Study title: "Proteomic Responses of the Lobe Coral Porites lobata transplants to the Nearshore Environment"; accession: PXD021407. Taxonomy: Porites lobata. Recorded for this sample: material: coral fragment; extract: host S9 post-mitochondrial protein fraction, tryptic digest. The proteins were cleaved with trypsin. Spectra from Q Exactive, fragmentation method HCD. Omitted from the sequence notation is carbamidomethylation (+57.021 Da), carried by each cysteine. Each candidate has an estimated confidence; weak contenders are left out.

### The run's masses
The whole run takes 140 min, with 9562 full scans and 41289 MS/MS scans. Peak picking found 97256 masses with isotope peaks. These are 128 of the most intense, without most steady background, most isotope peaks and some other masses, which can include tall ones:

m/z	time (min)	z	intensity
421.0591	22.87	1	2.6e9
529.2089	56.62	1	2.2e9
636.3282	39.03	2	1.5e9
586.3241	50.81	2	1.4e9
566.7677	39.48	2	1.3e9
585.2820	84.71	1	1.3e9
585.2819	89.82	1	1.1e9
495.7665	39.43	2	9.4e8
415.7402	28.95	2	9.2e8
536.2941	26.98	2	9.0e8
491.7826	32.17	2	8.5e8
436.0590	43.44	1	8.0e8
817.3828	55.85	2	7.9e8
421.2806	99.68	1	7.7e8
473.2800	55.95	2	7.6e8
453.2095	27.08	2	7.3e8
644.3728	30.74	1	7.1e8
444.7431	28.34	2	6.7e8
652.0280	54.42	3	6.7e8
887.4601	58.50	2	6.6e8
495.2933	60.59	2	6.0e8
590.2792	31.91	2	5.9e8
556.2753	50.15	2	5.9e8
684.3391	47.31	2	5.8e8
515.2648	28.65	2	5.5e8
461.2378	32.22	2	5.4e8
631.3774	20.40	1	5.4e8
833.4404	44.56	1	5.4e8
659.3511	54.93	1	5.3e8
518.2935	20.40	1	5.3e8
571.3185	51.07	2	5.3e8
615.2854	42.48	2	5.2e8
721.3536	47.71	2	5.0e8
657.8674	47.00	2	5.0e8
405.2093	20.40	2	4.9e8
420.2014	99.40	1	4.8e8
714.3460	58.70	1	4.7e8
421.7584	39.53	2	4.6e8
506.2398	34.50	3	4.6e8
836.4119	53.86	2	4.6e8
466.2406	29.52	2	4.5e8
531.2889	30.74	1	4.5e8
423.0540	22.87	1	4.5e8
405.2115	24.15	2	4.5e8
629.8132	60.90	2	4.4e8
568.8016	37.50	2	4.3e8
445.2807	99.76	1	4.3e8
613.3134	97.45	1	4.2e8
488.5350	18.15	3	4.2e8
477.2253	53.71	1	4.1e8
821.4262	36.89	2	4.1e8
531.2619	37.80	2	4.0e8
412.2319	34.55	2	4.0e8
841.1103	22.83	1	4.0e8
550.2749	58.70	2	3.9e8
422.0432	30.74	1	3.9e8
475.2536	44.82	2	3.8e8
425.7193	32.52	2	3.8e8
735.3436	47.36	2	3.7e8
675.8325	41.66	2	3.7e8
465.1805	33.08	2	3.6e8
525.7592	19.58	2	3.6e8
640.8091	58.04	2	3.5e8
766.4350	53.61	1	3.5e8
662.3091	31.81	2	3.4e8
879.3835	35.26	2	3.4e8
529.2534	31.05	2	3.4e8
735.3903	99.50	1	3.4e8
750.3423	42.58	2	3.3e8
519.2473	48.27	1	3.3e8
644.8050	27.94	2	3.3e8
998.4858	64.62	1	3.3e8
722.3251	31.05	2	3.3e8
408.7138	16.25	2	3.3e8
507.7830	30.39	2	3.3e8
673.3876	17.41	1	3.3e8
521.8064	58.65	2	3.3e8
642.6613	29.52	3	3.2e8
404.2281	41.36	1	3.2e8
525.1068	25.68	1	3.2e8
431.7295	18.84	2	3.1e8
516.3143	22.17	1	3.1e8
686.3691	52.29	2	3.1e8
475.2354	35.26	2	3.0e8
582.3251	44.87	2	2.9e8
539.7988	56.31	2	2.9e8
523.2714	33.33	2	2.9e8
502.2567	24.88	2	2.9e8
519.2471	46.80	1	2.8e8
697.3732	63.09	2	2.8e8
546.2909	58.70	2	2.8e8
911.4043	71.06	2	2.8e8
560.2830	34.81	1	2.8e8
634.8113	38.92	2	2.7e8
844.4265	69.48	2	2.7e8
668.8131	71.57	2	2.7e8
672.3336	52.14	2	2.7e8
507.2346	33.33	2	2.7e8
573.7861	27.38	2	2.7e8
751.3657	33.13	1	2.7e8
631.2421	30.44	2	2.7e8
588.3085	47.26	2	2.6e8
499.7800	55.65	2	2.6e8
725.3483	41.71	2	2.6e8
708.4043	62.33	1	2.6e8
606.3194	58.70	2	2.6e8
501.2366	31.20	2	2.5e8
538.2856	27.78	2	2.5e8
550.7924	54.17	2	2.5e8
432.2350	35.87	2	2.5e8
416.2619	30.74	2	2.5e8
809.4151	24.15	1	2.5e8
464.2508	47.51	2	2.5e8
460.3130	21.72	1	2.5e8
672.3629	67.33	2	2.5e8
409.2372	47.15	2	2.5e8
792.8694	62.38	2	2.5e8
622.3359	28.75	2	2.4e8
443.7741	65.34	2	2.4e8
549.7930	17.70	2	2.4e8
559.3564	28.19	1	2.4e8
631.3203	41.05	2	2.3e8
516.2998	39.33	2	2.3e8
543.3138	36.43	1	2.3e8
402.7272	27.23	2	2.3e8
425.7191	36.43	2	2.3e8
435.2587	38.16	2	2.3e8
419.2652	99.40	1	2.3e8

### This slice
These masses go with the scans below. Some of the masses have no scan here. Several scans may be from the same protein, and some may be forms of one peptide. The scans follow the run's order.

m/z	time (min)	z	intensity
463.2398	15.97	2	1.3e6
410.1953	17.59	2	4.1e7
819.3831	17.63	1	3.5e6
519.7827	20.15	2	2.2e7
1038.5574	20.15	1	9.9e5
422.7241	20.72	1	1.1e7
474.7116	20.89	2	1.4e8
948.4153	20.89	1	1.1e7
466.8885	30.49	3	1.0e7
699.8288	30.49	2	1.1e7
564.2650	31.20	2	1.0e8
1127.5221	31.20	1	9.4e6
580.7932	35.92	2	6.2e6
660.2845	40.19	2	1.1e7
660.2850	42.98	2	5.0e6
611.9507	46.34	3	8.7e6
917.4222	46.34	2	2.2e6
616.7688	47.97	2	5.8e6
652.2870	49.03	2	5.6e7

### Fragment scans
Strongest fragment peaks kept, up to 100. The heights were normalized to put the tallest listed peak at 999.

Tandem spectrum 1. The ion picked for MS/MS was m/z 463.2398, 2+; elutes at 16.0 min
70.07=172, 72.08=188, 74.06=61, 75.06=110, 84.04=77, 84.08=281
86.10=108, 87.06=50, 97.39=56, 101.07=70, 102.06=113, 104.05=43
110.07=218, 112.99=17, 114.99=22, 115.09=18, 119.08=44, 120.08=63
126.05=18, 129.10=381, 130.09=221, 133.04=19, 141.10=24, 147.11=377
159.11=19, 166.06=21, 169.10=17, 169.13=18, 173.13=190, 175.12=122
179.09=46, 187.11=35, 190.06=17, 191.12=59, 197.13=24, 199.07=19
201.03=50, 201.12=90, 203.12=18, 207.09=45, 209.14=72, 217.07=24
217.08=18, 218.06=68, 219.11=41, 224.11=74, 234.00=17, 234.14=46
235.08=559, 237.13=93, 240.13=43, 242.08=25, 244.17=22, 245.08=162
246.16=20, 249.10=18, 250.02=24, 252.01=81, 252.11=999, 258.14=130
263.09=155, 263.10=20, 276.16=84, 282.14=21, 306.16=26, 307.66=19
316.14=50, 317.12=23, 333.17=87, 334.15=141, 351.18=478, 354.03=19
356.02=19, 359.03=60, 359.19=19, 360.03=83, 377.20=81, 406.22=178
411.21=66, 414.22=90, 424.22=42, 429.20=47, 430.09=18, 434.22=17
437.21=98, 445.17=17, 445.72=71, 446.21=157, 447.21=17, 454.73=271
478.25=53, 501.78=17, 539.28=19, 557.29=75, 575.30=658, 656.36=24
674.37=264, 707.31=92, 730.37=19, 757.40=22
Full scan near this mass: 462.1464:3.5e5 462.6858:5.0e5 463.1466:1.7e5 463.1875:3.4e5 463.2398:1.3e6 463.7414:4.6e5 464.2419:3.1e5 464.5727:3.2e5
Fragment assignments: immonium P (70.07) | immonium V (72.08) | immonium T (74.06) | immonium E-18 (84.04) | immonium K-17 (84.08) | a1 (87.06) | immonium E (102.06) | immonium H (110.07) | y1-18 (129.10) | y1-17 (130.09) | y1 (147.11) | int. VP-28 (169.13) | int. VP (197.13) | int. HV-28 (209.14) | a2 (224.11) | b2-17 (235.08) | int. HV (237.13) | b2 (252.11) | y2-18 (258.14) | y2 (276.16) | b3-18 (333.17) | b3-17 (334.15) | b3 (351.18) | y3-18 (359.19) | y3 (377.20) | y7^2 (406.22) | int. PTTE (429.20) | prec-17^2 (454.73) | y4 (478.25) | y5-18 (557.29) | y5 (575.30) | y6-18 (656.36) | y6 (674.37)
Peptide candidates:
1. NHVPTTEK, probability 0.99
Protein: Thypedin (PLOB_00027377, A0ABN8NT82)

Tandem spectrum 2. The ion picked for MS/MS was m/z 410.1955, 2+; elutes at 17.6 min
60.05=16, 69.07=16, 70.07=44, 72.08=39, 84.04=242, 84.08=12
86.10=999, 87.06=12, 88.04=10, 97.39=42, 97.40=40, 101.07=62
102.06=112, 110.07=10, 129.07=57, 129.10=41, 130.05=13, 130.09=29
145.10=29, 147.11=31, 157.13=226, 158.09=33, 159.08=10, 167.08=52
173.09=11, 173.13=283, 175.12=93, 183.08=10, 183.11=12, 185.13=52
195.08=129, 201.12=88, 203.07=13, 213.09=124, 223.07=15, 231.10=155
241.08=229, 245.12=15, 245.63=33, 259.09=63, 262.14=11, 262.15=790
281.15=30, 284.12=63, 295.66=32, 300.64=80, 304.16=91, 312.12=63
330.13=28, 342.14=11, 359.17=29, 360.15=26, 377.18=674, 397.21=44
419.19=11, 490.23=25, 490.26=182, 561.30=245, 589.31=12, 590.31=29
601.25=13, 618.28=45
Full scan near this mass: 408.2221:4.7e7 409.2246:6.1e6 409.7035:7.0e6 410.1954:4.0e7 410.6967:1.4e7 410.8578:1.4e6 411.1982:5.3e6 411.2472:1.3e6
Fragment assignments: immonium S (60.05) | immonium E-18 (84.04) | immonium L/I (86.10) | immonium D (88.04) | a1 (102.06) | int. AI-28 (157.13) | y1-17 (158.09) | y1 (175.12) | int. AI (185.13) | int. DS (203.07) | a2 (231.10) | b2-18 (241.08) | y2-17 (245.12) | y4^2 (245.63) | b2 (259.09) | y2 (262.15) | y5^2 (281.15) | b3-18 (312.12) | b3 (330.13) | y3-18 (359.17) | y3-17 (360.15) | y3 (377.18) | y4 (490.26) | y5 (561.30)
Peptide candidates:
1. EEAIDSR, probability 0.98
Protein: Thypedin (PLOB_00027377, A0ABN8NT82)

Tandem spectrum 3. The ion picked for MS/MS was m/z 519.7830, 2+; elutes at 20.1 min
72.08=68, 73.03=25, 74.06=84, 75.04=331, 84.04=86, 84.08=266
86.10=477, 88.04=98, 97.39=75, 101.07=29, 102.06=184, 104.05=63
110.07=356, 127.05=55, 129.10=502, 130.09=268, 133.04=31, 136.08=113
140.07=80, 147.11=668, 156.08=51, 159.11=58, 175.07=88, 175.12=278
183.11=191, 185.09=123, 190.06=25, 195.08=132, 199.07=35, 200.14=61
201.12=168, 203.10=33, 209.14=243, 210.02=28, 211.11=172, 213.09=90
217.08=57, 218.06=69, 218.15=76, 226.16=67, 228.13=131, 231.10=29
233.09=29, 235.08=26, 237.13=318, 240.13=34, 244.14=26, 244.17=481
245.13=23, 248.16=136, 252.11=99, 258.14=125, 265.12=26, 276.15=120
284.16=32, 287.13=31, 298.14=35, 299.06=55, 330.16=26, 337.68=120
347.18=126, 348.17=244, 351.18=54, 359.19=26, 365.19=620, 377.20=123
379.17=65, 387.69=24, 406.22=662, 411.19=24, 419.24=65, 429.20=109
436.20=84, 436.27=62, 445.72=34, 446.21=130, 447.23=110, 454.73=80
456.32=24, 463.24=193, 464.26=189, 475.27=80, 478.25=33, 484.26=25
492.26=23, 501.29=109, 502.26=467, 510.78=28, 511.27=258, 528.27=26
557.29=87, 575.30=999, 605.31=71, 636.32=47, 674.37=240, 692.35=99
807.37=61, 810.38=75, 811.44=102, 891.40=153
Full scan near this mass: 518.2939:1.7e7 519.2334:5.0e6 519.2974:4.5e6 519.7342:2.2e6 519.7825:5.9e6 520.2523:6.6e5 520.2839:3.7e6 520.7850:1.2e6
Relative to scan 1, this peptide measures about 113.09 Da heavier. Shared peaks include scan 1's y1, y2, y3, y4, y5, y6 and y7^2. Shifted by that mass: scan 1's b2 to 365.19 (b3 here), b3 to 464.26 (b4 here).
Fragment assignments: immonium V (72.08) | immonium T (74.06) | immonium E-18 (84.04) | immonium K-17 (84.08) | immonium L/I (86.10) | immonium E (102.06) | immonium H (110.07) | y1-18 (129.10) | y1-17 (130.09) | y1 (147.11) | int. TT-18 (185.09) | a2 (200.14) | int. TT (203.10) | int. HV-28 (209.14) | b2-17 (211.11) | int. TE-18 (213.09) | b2 (228.13) | int. TE (231.10) | int. HV (237.13) | int. NH (252.11) | y2-18 (258.14) | y2 (276.15) | b3-18 (347.18) | b3-17 (348.17) | int. NHV (351.18) | y3-18 (359.19) | b3 (365.19) | y3 (377.20) | y7^2 (406.22) | int. PTTE (429.20) | a4 (436.27) | b4-17 (447.23) | y8-17^2 (454.73) | y8^2 (463.24) | b4 (464.26) | y4 (478.25) | prec-18^2 (510.78) | prec-17^2 (511.27) | y5-18 (557.29) | y5 (575.30) | y6 (674.37) | y7 (811.44)
Peptide candidates:
1. LNHVPTTEK, probability 0.99
Protein: Thypedin (PLOB_00027377, A0ABN8NT82)

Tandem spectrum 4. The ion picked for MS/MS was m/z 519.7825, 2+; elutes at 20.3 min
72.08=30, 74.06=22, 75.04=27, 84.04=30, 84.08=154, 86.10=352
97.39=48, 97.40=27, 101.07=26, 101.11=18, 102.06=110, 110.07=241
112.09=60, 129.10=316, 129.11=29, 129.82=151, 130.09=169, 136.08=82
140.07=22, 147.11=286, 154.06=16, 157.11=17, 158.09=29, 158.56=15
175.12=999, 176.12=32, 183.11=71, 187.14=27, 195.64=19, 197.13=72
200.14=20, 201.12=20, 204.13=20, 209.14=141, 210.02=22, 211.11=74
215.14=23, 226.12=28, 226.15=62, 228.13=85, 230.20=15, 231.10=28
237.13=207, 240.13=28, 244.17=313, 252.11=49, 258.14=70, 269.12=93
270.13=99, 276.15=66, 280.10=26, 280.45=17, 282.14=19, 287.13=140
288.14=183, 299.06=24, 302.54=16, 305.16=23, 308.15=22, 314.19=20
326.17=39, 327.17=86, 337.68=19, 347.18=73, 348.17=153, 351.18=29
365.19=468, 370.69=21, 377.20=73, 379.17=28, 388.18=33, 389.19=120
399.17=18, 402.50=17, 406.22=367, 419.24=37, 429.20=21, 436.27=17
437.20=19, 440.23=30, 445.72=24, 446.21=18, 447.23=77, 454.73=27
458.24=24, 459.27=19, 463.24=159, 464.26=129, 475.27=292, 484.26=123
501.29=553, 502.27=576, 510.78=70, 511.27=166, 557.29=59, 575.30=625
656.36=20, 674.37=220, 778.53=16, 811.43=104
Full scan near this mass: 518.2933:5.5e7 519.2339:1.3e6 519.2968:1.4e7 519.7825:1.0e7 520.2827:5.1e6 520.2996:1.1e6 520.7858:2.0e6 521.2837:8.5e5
Same precursor as scan 3 and at about the same time. Recurring here: that scan's y1, y2, y3, y5, y6, y7, y7^2 and y8^2.
Fragment assignments: immonium V (72.08) | immonium T (74.06) | immonium E-18 (84.04) | immonium K-17 (84.08) | immonium L/I (86.10) | immonium K (101.11) | immonium E (102.06) | immonium H (110.07) | y1-18 (129.10) | y1-17 (130.09) | y1 (147.11) | int. VP (197.13) | a2 (200.14) | int. HV-28 (209.14) | b2-17 (211.11) | b2 (228.13) | int. TE (231.10) | int. HV (237.13) | int. NH (252.11) | y2-18 (258.14) | y2 (276.15) | b3-18 (347.18) | b3-17 (348.17) | int. NHV (351.18) | b3 (365.19) | y3 (377.20) | y7^2 (406.22) | int. PTTE (429.20) | a4 (436.27) | b4-17 (447.23) | y8-17^2 (454.73) | y8^2 (463.24) | b4 (464.26) | prec-18^2 (510.78) | prec-17^2 (511.27) | y5-18 (557.29) | y5 (575.30) | y6-18 (656.36) | y6 (674.37) | y7 (811.43)
Peptide candidates:
1. LNHVPTTEK, probability 0.99
Protein: Thypedin (PLOB_00027377, A0ABN8NT82)

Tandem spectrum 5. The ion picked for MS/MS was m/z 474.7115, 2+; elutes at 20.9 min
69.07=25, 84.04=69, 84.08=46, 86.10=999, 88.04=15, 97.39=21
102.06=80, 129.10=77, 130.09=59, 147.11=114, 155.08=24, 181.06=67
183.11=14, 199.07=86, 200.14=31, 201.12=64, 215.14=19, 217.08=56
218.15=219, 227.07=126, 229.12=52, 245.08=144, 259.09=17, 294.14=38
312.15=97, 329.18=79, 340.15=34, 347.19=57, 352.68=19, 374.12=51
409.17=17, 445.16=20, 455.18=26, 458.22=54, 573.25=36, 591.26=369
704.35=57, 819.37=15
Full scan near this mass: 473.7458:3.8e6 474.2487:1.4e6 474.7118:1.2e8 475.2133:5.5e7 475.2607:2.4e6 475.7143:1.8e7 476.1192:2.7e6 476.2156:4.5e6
Fragment assignments: immonium E-18 (84.04) | immonium K-17 (84.08) | immonium L/I (86.10) | immonium D (88.04) | a1 (102.06) | y1-18 (129.10) | y1-17 (130.09) | y1 (147.11) | y2-18 (200.14) | y2-17 (201.12) | a2 (217.08) | y2 (218.15) | b2-18 (227.07) | int. DI (229.12) | b2 (245.08) | int. EE (259.09) | y3-18 (329.18) | b3-18 (340.15) | y3 (347.19) | y6^2 (352.68) | int. DEE (374.12) | int. DEEA (445.16) | b4-18 (455.18) | y4-18 (458.22) | y5-18 (573.25) | y5 (591.26) | y6 (704.35) | y7 (819.37)
Peptide candidates:
1. EDIDEEAK, probability 0.99
Protein: Thypedin (PLOB_00027377, A0ABN8NT82)

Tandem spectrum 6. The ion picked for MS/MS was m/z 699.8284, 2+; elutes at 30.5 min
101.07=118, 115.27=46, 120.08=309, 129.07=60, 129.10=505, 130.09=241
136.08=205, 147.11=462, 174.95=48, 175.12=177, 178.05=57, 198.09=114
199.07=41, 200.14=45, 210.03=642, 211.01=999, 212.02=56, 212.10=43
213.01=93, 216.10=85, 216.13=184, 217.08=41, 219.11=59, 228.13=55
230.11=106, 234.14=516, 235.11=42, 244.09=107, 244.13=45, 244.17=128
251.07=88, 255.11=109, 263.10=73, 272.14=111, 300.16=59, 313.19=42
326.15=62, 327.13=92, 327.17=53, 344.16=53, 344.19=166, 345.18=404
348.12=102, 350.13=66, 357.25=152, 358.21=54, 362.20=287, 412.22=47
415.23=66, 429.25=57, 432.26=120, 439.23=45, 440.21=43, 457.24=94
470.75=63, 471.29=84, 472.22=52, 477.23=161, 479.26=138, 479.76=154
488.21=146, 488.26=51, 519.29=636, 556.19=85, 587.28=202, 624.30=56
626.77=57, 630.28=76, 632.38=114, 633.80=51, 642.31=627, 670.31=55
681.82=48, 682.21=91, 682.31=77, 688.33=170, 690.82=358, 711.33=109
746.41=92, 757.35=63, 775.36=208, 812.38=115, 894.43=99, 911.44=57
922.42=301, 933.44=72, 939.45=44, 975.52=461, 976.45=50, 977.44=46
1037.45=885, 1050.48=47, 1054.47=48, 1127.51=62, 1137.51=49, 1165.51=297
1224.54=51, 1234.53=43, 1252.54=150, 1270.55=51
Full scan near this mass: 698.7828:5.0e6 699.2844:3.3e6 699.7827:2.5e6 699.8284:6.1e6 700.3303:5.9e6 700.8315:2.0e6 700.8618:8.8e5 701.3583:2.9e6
Fragment assignments: immonium Q (101.07) | immonium F (120.08) | y1-18 (129.10) | y1-17 (130.09) | y1 (147.11) | int. QS-18 (198.09) | int. SE-18 (199.07) | int. QS (216.10) | y2-18 (216.13) | int. SE (217.08) | y2 (234.14) | int. SF (235.11) | int. DQ (244.09) | b2-17 (255.11) | int. FD (263.10) | b2 (272.14) | y3-18 (344.19) | y3-17 (345.18) | int. SFD (350.13) | y3 (362.20) | y4 (477.23) | b4 (488.21) | b5 (587.28) | y5 (624.30) | b11^2 (626.77) | y11-17^2 (633.80) | y11^2 (642.31) | b6-18 (670.31) | b6 (688.33) | prec-18^2 (690.82) | y6 (711.33) | b7-18 (757.35) | b7 (775.36) | y7 (812.38) | y8-17 (894.43) | y8 (911.44) | b8 (922.42) | b9 (1037.45) | y10 (1127.51) | a10 (1137.51) | b10 (1165.51) | a11 (1224.54) | b11-18 (1234.53) | b11 (1252.54)
Peptide candidates:
1. DRSEVTSFDQSK, probability 0.99
Protein: Thypedin (PLOB_00027377, A0ABN8NT82)

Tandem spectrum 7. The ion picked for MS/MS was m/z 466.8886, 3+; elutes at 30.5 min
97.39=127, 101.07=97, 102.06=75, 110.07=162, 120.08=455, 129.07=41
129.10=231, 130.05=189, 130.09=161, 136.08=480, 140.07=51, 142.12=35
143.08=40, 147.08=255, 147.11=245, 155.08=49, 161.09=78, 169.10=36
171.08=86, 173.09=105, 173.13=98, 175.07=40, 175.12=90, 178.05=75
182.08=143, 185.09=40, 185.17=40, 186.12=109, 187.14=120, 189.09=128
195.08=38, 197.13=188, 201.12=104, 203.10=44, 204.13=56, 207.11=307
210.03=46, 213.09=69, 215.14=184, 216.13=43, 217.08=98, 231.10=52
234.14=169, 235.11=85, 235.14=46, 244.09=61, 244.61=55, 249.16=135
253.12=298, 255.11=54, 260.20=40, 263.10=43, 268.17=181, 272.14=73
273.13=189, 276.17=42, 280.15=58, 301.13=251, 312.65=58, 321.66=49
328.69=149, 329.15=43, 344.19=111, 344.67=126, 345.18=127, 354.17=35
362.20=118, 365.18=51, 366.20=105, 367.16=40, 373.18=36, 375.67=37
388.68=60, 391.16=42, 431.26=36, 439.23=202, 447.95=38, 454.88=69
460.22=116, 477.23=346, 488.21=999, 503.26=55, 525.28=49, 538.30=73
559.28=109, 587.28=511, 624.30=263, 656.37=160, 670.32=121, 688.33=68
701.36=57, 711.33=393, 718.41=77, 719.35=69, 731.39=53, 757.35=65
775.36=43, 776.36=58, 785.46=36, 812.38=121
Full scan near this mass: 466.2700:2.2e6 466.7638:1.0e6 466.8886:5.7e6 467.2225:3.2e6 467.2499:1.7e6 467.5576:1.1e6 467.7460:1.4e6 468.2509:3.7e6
The same neutral mass as scan 6, in a different charge state and at about the same time. Recurring here: scan 6's b7, y1, y2, y3, y4, y5, y6 and y7.
Fragment assignments: immonium Q (101.07) | immonium E (102.06) | immonium F (120.08) | y1-18 (129.10) | y1-17 (130.09) | y1 (147.11) | y3-17^2 (173.09) | y2-18 (216.13) | y2 (234.14) | b4^2 (244.61) | b2-17 (255.11) | b2 (272.14) | y5^2 (312.65) | y3-18 (344.19) | b6^2 (344.67) | y3-17 (345.18) | y3 (362.20) | int. RSE (373.18) | int. FDQ (391.16) | a4 (460.22) | y4 (477.23) | b4 (488.21) | a5 (559.28) | b5 (587.28) | y5 (624.30) | b6-18 (670.32) | b6 (688.33) | y6 (711.33) | b7-18 (757.35) | b7 (775.36) | y7 (812.38)
Peptide candidates:
1. DRSEVTSFDQSK, probability 0.99
Protein: Thypedin (PLOB_00027377, A0ABN8NT82)

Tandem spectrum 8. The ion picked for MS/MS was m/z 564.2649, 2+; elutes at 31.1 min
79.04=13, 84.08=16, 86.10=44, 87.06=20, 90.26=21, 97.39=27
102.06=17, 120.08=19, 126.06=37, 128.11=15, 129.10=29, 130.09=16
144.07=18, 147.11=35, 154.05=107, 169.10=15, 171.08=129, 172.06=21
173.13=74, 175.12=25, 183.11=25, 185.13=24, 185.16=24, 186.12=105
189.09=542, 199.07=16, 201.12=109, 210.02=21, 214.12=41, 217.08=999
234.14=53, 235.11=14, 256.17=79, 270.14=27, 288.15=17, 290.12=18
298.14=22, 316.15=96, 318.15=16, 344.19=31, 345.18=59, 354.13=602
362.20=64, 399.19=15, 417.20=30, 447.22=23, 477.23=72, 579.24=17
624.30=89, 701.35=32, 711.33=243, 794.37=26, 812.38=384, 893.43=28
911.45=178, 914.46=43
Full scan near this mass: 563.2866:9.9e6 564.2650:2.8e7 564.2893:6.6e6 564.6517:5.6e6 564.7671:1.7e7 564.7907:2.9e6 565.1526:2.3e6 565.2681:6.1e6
Against scan 6, the neutral mass is about 271.13 Da lighter. Recurring here: scan 6's y1, y2, y3, y4, y5, y6, y7 and y8. Shifted by that mass: scan 6's b4 to 217.08 (b2 here), b5 to 316.15 (b3 here), b6 to 417.20 (b4 here).
Fragment assignments: immonium K-17 (84.08) | immonium E (102.06) | immonium F (120.08) | y1-18 (129.10) | y1-17 (130.09) | y1 (147.11) | int. VT-28 (173.13) | int. VT-18 (183.11) | a2 (189.09) | b2-18 (199.07) | int. VT (201.12) | b2 (217.08) | y2 (234.14) | int. SF (235.11) | a3 (288.15) | b3-18 (298.14) | b3 (316.15) | y3-18 (344.19) | y3-17 (345.18) | y3 (362.20) | b4-18 (399.19) | b4 (417.20) | y8-18^2 (447.22) | y4 (477.23) | y5 (624.30) | y6 (711.33) | y7-18 (794.37) | y7 (812.38) | y8-18 (893.43) | y8 (911.45)
Peptide candidates:
1. SEVTSFDQSK, probability 0.99
Protein: Thypedin (PLOB_00027377, A0ABN8NT82)

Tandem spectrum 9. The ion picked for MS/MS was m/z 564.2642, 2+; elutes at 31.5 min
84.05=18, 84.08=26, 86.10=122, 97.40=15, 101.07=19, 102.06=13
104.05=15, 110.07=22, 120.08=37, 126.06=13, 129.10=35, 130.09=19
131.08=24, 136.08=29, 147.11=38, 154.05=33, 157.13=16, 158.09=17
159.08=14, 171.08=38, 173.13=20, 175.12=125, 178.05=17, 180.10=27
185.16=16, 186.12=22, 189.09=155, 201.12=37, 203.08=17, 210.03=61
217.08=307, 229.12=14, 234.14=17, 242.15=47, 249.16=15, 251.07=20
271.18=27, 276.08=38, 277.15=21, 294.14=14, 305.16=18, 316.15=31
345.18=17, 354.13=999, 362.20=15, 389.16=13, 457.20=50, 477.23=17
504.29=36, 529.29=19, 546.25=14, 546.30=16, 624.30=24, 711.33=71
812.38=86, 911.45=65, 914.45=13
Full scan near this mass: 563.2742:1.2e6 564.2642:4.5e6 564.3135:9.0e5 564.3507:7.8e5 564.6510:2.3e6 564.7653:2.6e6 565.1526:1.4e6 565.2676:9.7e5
The same precursor as scan 8 and at about the same time. The peaks in common include that scan's y1, y2, y3, y4, y5, y6, y7 and y8.
Fragment assignments: immonium E-18 (84.05) | immonium K-17 (84.08) | immonium Q (101.07) | immonium E (102.06) | immonium F (120.08) | y1-18 (129.10) | y1-17 (130.09) | y1 (147.11) | a2 (189.09) | b2 (217.08) | y2 (234.14) | b3 (316.15) | y3-17 (345.18) | y3 (362.20) | y4 (477.23) | y5 (624.30) | y6 (711.33) | y7 (812.38) | y8 (911.45)
Peptide candidates:
1. SEVTSFDQSK, probability 0.99
Protein: Thypedin (PLOB_00027377, A0ABN8NT82)

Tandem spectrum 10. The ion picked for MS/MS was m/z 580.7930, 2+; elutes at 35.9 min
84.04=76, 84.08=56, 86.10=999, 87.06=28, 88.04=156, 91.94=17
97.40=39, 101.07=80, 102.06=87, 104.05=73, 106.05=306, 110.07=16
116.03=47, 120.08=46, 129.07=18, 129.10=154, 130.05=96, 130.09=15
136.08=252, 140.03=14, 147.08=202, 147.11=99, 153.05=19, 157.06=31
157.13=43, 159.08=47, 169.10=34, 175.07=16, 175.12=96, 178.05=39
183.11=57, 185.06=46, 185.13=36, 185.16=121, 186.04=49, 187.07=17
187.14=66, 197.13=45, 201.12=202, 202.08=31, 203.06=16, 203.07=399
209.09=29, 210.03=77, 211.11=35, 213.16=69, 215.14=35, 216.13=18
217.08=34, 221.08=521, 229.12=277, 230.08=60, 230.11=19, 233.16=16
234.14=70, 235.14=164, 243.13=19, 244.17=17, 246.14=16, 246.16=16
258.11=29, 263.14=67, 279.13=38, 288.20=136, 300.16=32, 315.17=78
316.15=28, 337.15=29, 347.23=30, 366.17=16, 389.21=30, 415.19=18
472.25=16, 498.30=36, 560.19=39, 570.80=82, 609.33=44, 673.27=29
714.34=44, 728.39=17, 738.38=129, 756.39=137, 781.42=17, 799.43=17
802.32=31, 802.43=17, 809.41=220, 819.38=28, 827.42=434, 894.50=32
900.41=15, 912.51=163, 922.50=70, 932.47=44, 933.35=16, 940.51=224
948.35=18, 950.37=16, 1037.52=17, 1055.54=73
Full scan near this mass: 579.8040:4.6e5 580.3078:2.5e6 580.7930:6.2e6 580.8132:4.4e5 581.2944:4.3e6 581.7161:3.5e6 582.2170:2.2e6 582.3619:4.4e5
Fragment assignments: immonium E-18 (84.04) | immonium L/I (86.10) | y1-18 (88.04) | a1 (102.06) | y1 (106.05) | int. AI-28 (157.13) | int. AI (185.13) | int. VI-28 (185.16) | a2 (201.12) | y2-18 (203.07) | b2-18 (211.11) | int. VI (213.16) | y2 (221.08) | b2 (229.12) | int. AID (300.16) | y3-18 (316.15) | int. REE (415.19) | b4 (498.30) | b5-18 (609.33) | a6 (728.39) | b6-18 (738.38) | b6 (756.39) | a7 (799.43) | b7-18 (809.41) | y7 (819.38) | b7 (827.42) | a8 (912.51) | b8-18 (922.50) | y8 (932.47) | b8 (940.51) | b9-18 (1037.52) | b9 (1055.54)
Peptide candidates:
1. EVIREEAIDS, probability 0.99
Protein: Thypedin (PLOB_00027377, A0ABN8NT82)

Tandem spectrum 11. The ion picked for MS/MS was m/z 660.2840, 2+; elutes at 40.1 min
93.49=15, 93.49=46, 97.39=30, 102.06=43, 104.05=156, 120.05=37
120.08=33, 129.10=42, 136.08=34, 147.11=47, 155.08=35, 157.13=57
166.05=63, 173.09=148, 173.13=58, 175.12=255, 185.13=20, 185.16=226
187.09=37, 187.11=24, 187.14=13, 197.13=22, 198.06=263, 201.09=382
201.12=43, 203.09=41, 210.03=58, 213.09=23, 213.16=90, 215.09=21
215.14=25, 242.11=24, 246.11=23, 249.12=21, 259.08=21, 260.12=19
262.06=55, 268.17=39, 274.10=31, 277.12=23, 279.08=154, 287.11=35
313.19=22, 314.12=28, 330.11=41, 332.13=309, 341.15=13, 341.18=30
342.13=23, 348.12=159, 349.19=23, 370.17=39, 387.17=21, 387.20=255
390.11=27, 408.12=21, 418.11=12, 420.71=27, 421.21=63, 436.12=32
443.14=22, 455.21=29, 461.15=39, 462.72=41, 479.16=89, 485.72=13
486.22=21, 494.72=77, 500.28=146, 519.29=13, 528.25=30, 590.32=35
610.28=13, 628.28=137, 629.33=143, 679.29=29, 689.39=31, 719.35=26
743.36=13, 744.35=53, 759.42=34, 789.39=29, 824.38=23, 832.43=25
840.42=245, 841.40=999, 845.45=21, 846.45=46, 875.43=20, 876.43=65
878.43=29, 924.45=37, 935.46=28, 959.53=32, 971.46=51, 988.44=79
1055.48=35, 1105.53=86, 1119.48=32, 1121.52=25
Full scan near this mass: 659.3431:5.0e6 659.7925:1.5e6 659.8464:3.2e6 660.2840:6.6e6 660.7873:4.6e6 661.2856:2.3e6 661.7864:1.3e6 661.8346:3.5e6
Fragment assignments: immonium E (102.06) | immonium M (104.05) | a2 (173.09) | y1 (175.12) | b2 (201.09) | int. PD (213.09) | int. MM(ox) (279.08) | b3-18 (314.12) | b3 (332.13) | int. PDE (342.13) | y3-17 (370.17) | y3 (387.20) | int. EMM(ox)-18 (390.11) | int. EMM(ox) (408.12) | y7^2 (421.21) | int. PDEL (455.21) | b4-18 (461.15) | y8-64^2 (462.72) | b4 (479.16) | y8-18^2 (485.72) | y8^2 (494.72) | y4 (500.28) | prec-64^2 (628.28) | y5 (629.33) | y6 (744.35) | y7-17 (824.38) | y7 (841.40) | y8-64 (924.45) | y8 (988.44) | y9-64 (1055.48) | y9 (1119.48)
Peptide candidates:
1. AEMM(ox)PDELPDR, probability 0.99
Protein: Thypedin (PLOB_00027377, A0ABN8NT82)

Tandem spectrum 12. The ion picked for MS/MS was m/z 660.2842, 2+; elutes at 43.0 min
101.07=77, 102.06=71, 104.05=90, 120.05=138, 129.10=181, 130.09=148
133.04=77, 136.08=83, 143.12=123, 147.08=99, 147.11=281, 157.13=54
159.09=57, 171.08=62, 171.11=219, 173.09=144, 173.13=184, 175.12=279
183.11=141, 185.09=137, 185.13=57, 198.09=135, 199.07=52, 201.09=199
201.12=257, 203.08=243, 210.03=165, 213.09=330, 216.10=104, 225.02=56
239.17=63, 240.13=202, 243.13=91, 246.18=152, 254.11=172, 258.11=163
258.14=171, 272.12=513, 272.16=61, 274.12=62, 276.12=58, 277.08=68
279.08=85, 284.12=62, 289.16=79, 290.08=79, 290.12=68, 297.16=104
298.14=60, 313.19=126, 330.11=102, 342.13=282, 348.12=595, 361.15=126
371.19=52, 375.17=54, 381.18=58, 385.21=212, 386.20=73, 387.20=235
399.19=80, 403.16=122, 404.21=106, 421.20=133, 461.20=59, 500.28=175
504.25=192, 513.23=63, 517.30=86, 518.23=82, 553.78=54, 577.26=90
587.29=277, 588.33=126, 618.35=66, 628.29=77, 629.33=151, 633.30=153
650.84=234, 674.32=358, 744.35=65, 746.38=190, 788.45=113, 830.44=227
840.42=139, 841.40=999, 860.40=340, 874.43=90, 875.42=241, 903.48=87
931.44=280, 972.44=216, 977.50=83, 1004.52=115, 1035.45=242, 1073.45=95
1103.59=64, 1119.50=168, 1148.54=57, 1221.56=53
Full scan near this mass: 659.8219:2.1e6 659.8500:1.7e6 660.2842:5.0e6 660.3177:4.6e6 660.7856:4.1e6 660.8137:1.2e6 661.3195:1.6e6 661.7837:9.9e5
The same precursor as scan 11, but 3 min later. A modification may sit on another residue here, which would move the fragments between the two sites. The peaks in common include that scan's b2, y1, y3, y4, y5, y6, y7 and y7^2.
Fragment assignments: immonium E (102.06) | immonium M (104.05) | a2 (173.09) | y1 (175.12) | b2 (201.09) | b3-64 (284.12) | b3-18 (330.11) | int. PDE (342.13) | b3 (348.12) | y3 (387.20) | y7^2 (421.20) | y4 (500.28) | prec-64^2 (628.29) | y5 (629.33) | y6 (744.35) | y7 (841.40) | y8 (972.44)
Peptide candidates:
1. AEM(ox)MPDELPDR, probability 0.99
Protein: Thypedin (PLOB_00027377, A0ABN8NT82)

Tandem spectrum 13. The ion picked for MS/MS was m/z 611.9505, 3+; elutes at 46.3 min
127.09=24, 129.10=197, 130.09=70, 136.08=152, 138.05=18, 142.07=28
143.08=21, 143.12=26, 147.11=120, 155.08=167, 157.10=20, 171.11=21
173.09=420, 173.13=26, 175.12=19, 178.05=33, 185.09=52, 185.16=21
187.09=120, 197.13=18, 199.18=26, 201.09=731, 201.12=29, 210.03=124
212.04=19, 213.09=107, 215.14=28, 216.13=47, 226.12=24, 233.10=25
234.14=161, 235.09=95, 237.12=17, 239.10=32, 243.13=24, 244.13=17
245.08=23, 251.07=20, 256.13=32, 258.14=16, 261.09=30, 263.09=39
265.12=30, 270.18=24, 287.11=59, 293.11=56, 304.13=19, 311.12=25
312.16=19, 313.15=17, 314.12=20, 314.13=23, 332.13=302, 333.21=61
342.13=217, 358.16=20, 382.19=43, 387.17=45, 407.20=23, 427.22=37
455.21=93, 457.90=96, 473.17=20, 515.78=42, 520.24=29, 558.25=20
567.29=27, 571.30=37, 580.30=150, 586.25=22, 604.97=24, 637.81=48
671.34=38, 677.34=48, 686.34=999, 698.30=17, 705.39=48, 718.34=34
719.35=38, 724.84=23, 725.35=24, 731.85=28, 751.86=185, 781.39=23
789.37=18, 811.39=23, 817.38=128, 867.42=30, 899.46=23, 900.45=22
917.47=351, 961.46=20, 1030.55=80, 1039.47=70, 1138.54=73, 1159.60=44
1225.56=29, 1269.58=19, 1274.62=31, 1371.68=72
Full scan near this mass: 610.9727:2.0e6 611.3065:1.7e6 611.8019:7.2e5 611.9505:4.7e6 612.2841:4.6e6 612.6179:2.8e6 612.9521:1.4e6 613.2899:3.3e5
Relative to scan 11, this peptide measures about 514.28 Da heavier. Shared peaks include that scan's b2 and b3. Shifted by that mass, divided by the ion's charge: scan 11's y8^2 to 751.86 (y13^2 here).
Fragment assignments: y1-18 (129.10) | y1-17 (130.09) | y1 (147.11) | a2 (173.09) | int. PD-28 (185.09) | b2 (201.09) | int. PD (213.09) | int. EL-28 (215.14) | y2-18 (216.13) | int. EM-28 (233.10) | y2 (234.14) | int. MM-28 (235.09) | int. EL (243.13) | int. DE (245.08) | int. EM (261.09) | int. MM (263.09) | a3 (304.13) | b3-18 (314.12) | b3 (332.13) | y3 (333.21) | int. PDE (342.13) | int. DEL (358.16) | int. PDEL (455.21) | int. MPDE (473.17) | y9^2 (515.78) | y10-18^2 (571.30) | y10^2 (580.30) | y11^2 (637.81) | y12-18^2 (677.34) | y12^2 (686.34) | y6 (705.39) | y13^2 (751.86) | y14^2 (817.38) | y8-18 (899.46) | y8-17 (900.45) | y8 (917.47) | y9 (1030.55) | y10 (1159.60) | y11 (1274.62) | y12 (1371.68)
Peptide candidates:
1. AEMMPDELPDRSEVSK, probability 0.99
Protein: Thypedin (PLOB_00027377, A0ABN8NT82)

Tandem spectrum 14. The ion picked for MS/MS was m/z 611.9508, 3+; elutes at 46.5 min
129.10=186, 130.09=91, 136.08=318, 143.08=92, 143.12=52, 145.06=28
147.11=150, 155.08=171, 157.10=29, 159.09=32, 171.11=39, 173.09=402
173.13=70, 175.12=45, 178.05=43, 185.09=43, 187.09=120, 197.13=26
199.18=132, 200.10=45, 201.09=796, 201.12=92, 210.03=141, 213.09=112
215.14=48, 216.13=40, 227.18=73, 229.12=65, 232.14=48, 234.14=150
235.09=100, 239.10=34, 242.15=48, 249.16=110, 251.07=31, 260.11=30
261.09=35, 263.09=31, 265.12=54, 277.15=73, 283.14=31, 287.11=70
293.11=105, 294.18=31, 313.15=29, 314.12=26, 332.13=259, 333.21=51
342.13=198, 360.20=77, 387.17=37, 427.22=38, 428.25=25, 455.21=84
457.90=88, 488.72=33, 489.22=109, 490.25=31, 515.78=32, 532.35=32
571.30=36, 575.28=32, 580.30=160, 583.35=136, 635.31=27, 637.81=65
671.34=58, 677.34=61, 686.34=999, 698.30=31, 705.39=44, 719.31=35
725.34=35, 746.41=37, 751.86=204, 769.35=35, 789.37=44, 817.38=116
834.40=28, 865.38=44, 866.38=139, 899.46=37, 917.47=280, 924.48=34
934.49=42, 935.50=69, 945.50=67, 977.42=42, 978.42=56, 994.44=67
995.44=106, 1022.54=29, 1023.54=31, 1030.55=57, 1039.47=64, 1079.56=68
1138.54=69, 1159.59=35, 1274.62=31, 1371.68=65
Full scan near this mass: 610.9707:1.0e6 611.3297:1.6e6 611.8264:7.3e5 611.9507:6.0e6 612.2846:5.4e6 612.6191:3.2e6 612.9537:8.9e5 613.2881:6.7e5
The same precursor as scan 13 and at about the same time. The peaks in common include that scan's y10, y10^2, y11, y11^2, y12, y12^2, y13^2 and y14^2.
Fragment assignments: y1-18 (129.10) | y1-17 (130.09) | y1 (147.11) | a2 (173.09) | int. PD-28 (185.09) | b2 (201.09) | int. EV-28 (201.12) | int. PD (213.09) | y2-18 (216.13) | int. EV (229.12) | y2 (234.14) | int. MM-28 (235.09) | int. EM (261.09) | int. MM (263.09) | b3-18 (314.12) | b3 (332.13) | y3 (333.21) | int. PDE (342.13) | int. PDEL (455.21) | y9^2 (515.78) | y10-18^2 (571.30) | y10^2 (580.30) | y11^2 (637.81) | y12-18^2 (677.34) | y12^2 (686.34) | y6 (705.39) | y13^2 (751.86) | y14^2 (817.38) | y8-18 (899.46) | y8 (917.47) | y9 (1030.55) | y10 (1159.59) | y11 (1274.62) | y12 (1371.68)
Peptide candidates:
1. AEMMPDELPDRSEVSK, probability 0.99
Protein: Thypedin (PLOB_00027377, A0ABN8NT82)

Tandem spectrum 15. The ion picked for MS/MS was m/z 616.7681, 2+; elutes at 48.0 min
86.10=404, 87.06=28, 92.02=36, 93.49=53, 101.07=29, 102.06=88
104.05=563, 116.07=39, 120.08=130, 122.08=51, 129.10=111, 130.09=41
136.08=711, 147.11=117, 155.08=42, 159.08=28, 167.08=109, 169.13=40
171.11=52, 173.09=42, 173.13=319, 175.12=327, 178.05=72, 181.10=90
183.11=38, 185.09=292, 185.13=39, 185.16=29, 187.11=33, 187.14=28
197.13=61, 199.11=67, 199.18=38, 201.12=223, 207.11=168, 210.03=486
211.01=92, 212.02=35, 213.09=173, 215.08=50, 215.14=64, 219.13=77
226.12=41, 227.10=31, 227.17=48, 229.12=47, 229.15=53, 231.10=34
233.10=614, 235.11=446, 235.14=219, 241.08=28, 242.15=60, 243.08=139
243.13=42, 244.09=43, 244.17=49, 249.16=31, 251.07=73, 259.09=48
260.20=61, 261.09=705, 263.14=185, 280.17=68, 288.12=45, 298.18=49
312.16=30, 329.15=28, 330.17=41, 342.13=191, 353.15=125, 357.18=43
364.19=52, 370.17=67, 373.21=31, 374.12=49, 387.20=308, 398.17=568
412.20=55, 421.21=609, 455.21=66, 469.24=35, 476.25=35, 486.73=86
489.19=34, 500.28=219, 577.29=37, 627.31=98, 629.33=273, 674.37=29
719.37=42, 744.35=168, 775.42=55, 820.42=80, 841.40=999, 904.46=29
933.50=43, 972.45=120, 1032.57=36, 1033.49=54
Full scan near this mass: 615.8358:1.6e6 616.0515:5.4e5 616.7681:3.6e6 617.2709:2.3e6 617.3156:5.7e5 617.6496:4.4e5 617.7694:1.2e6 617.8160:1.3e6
Against scan 11, this peptide measures about 87.03 Da lighter. Recurring here: scan 11's y1, y3, y4, y5, y6, y7 and y7^2.
Fragment assignments: immonium L/I (86.10) | a1 (102.06) | immonium M (104.05) | y1 (175.12) | int. PD-28 (185.09) | int. PD (213.09) | int. EL-28 (215.14) | a2 (233.10) | b2-18 (243.08) | int. EL (243.13) | b2 (261.09) | int. PDE (342.13) | y3-17 (370.17) | b3-18 (374.12) | y3 (387.20) | y7-18^2 (412.20) | y7^2 (421.21) | int. PDEL (455.21) | y8^2 (486.73) | b4 (489.19) | y4 (500.28) | y5 (629.33) | y6 (744.35) | y7 (841.40) | y8 (972.45)
Peptide candidates:
1. EMMPDELPDR, probability 0.99
Protein: Thypedin (PLOB_00027377, A0ABN8NT82)

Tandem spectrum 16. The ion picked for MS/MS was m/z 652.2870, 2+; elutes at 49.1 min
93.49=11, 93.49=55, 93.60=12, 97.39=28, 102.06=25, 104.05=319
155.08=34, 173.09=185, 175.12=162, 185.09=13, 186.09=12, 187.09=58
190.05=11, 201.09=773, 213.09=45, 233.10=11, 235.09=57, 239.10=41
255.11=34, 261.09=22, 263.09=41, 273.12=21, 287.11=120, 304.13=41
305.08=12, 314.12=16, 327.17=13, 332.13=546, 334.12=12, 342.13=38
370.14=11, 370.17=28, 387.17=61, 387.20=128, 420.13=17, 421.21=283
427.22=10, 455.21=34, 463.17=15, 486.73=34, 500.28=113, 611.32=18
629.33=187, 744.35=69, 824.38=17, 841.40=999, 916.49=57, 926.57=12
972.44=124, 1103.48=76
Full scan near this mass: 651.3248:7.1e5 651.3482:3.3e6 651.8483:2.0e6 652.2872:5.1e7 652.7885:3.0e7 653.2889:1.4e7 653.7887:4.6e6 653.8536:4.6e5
Compared with scan 11, the neutral mass is about 15.99 Da lighter. Shared peaks include scan 11's b3, y1, y3, y4, y5, y6, y7 and y7^2. Moved by the same mass, divided by the ion's charge: that scan's b4 to 463.17, y8 to 972.44, y8^2 to 486.73, y9 to 1103.48.
Fragment assignments: immonium E (102.06) | immonium M (104.05) | a2 (173.09) | y1 (175.12) | int. PD-28 (185.09) | b2 (201.09) | int. PD (213.09) | int. EM-28 (233.10) | int. MM-28 (235.09) | int. EM (261.09) | int. MM (263.09) | y2-17 (273.12) | a3 (304.13) | b3-18 (314.12) | b3 (332.13) | int. PDE (342.13) | y3-17 (370.17) | y3 (387.20) | y7^2 (421.21) | int. PDEL (455.21) | b4 (463.17) | y8^2 (486.73) | y4 (500.28) | y5-18 (611.32) | y5 (629.33) | y6 (744.35) | y7-17 (824.38) | y7 (841.40) | y8 (972.44) | y9 (1103.48)
Peptide candidates:
1. AEMMPDELPDR, probability 0.99
Protein: Thypedin (PLOB_00027377, A0ABN8NT82)

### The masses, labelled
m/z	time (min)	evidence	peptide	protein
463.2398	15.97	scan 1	NHVPTTEK	Thypedin (A0ABN8NT82)
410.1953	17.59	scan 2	EEAIDSR	Thypedin (A0ABN8NT82)
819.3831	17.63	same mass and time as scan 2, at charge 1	EEAIDSR	Thypedin (A0ABN8NT82)
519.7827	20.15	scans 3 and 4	LNHVPTTEK	Thypedin (A0ABN8NT82)
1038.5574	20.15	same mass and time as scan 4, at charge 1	LNHVPTTEK	Thypedin (A0ABN8NT82)
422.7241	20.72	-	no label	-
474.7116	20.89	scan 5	EDIDEEAK	Thypedin (A0ABN8NT82)
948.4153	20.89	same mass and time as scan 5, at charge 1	EDIDEEAK	Thypedin (A0ABN8NT82)
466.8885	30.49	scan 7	DRSEVTSFDQSK	Thypedin (A0ABN8NT82)
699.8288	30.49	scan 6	DRSEVTSFDQSK	Thypedin (A0ABN8NT82)
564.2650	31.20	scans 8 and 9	SEVTSFDQSK	Thypedin (A0ABN8NT82)
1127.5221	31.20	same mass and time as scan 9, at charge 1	SEVTSFDQSK	Thypedin (A0ABN8NT82)
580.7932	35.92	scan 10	EVIREEAIDS	Thypedin (A0ABN8NT82)
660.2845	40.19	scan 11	AEMM(ox)PDELPDR	Thypedin (A0ABN8NT82)
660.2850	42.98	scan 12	AEM(ox)MPDELPDR	Thypedin (A0ABN8NT82)
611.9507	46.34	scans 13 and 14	AEMMPDELPDRSEVSK	Thypedin (A0ABN8NT82)
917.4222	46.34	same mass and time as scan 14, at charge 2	AEMMPDELPDRSEVSK	Thypedin (A0ABN8NT82)
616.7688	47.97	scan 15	EMMPDELPDR	Thypedin (A0ABN8NT82)
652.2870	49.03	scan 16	AEMMPDELPDR	Thypedin (A0ABN8NT82)

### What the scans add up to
- Scans 1, 2, 3, 4, 5, 6, 7, 8, 9, 10, 11, 12, 13, 14, 15 and 16: 10 peptides of Thypedin (PLOB_00027377, A0ABN8NT82). These scans cover residues 150-160, 201-221, 228-235 and 268-283 of its 503 residues.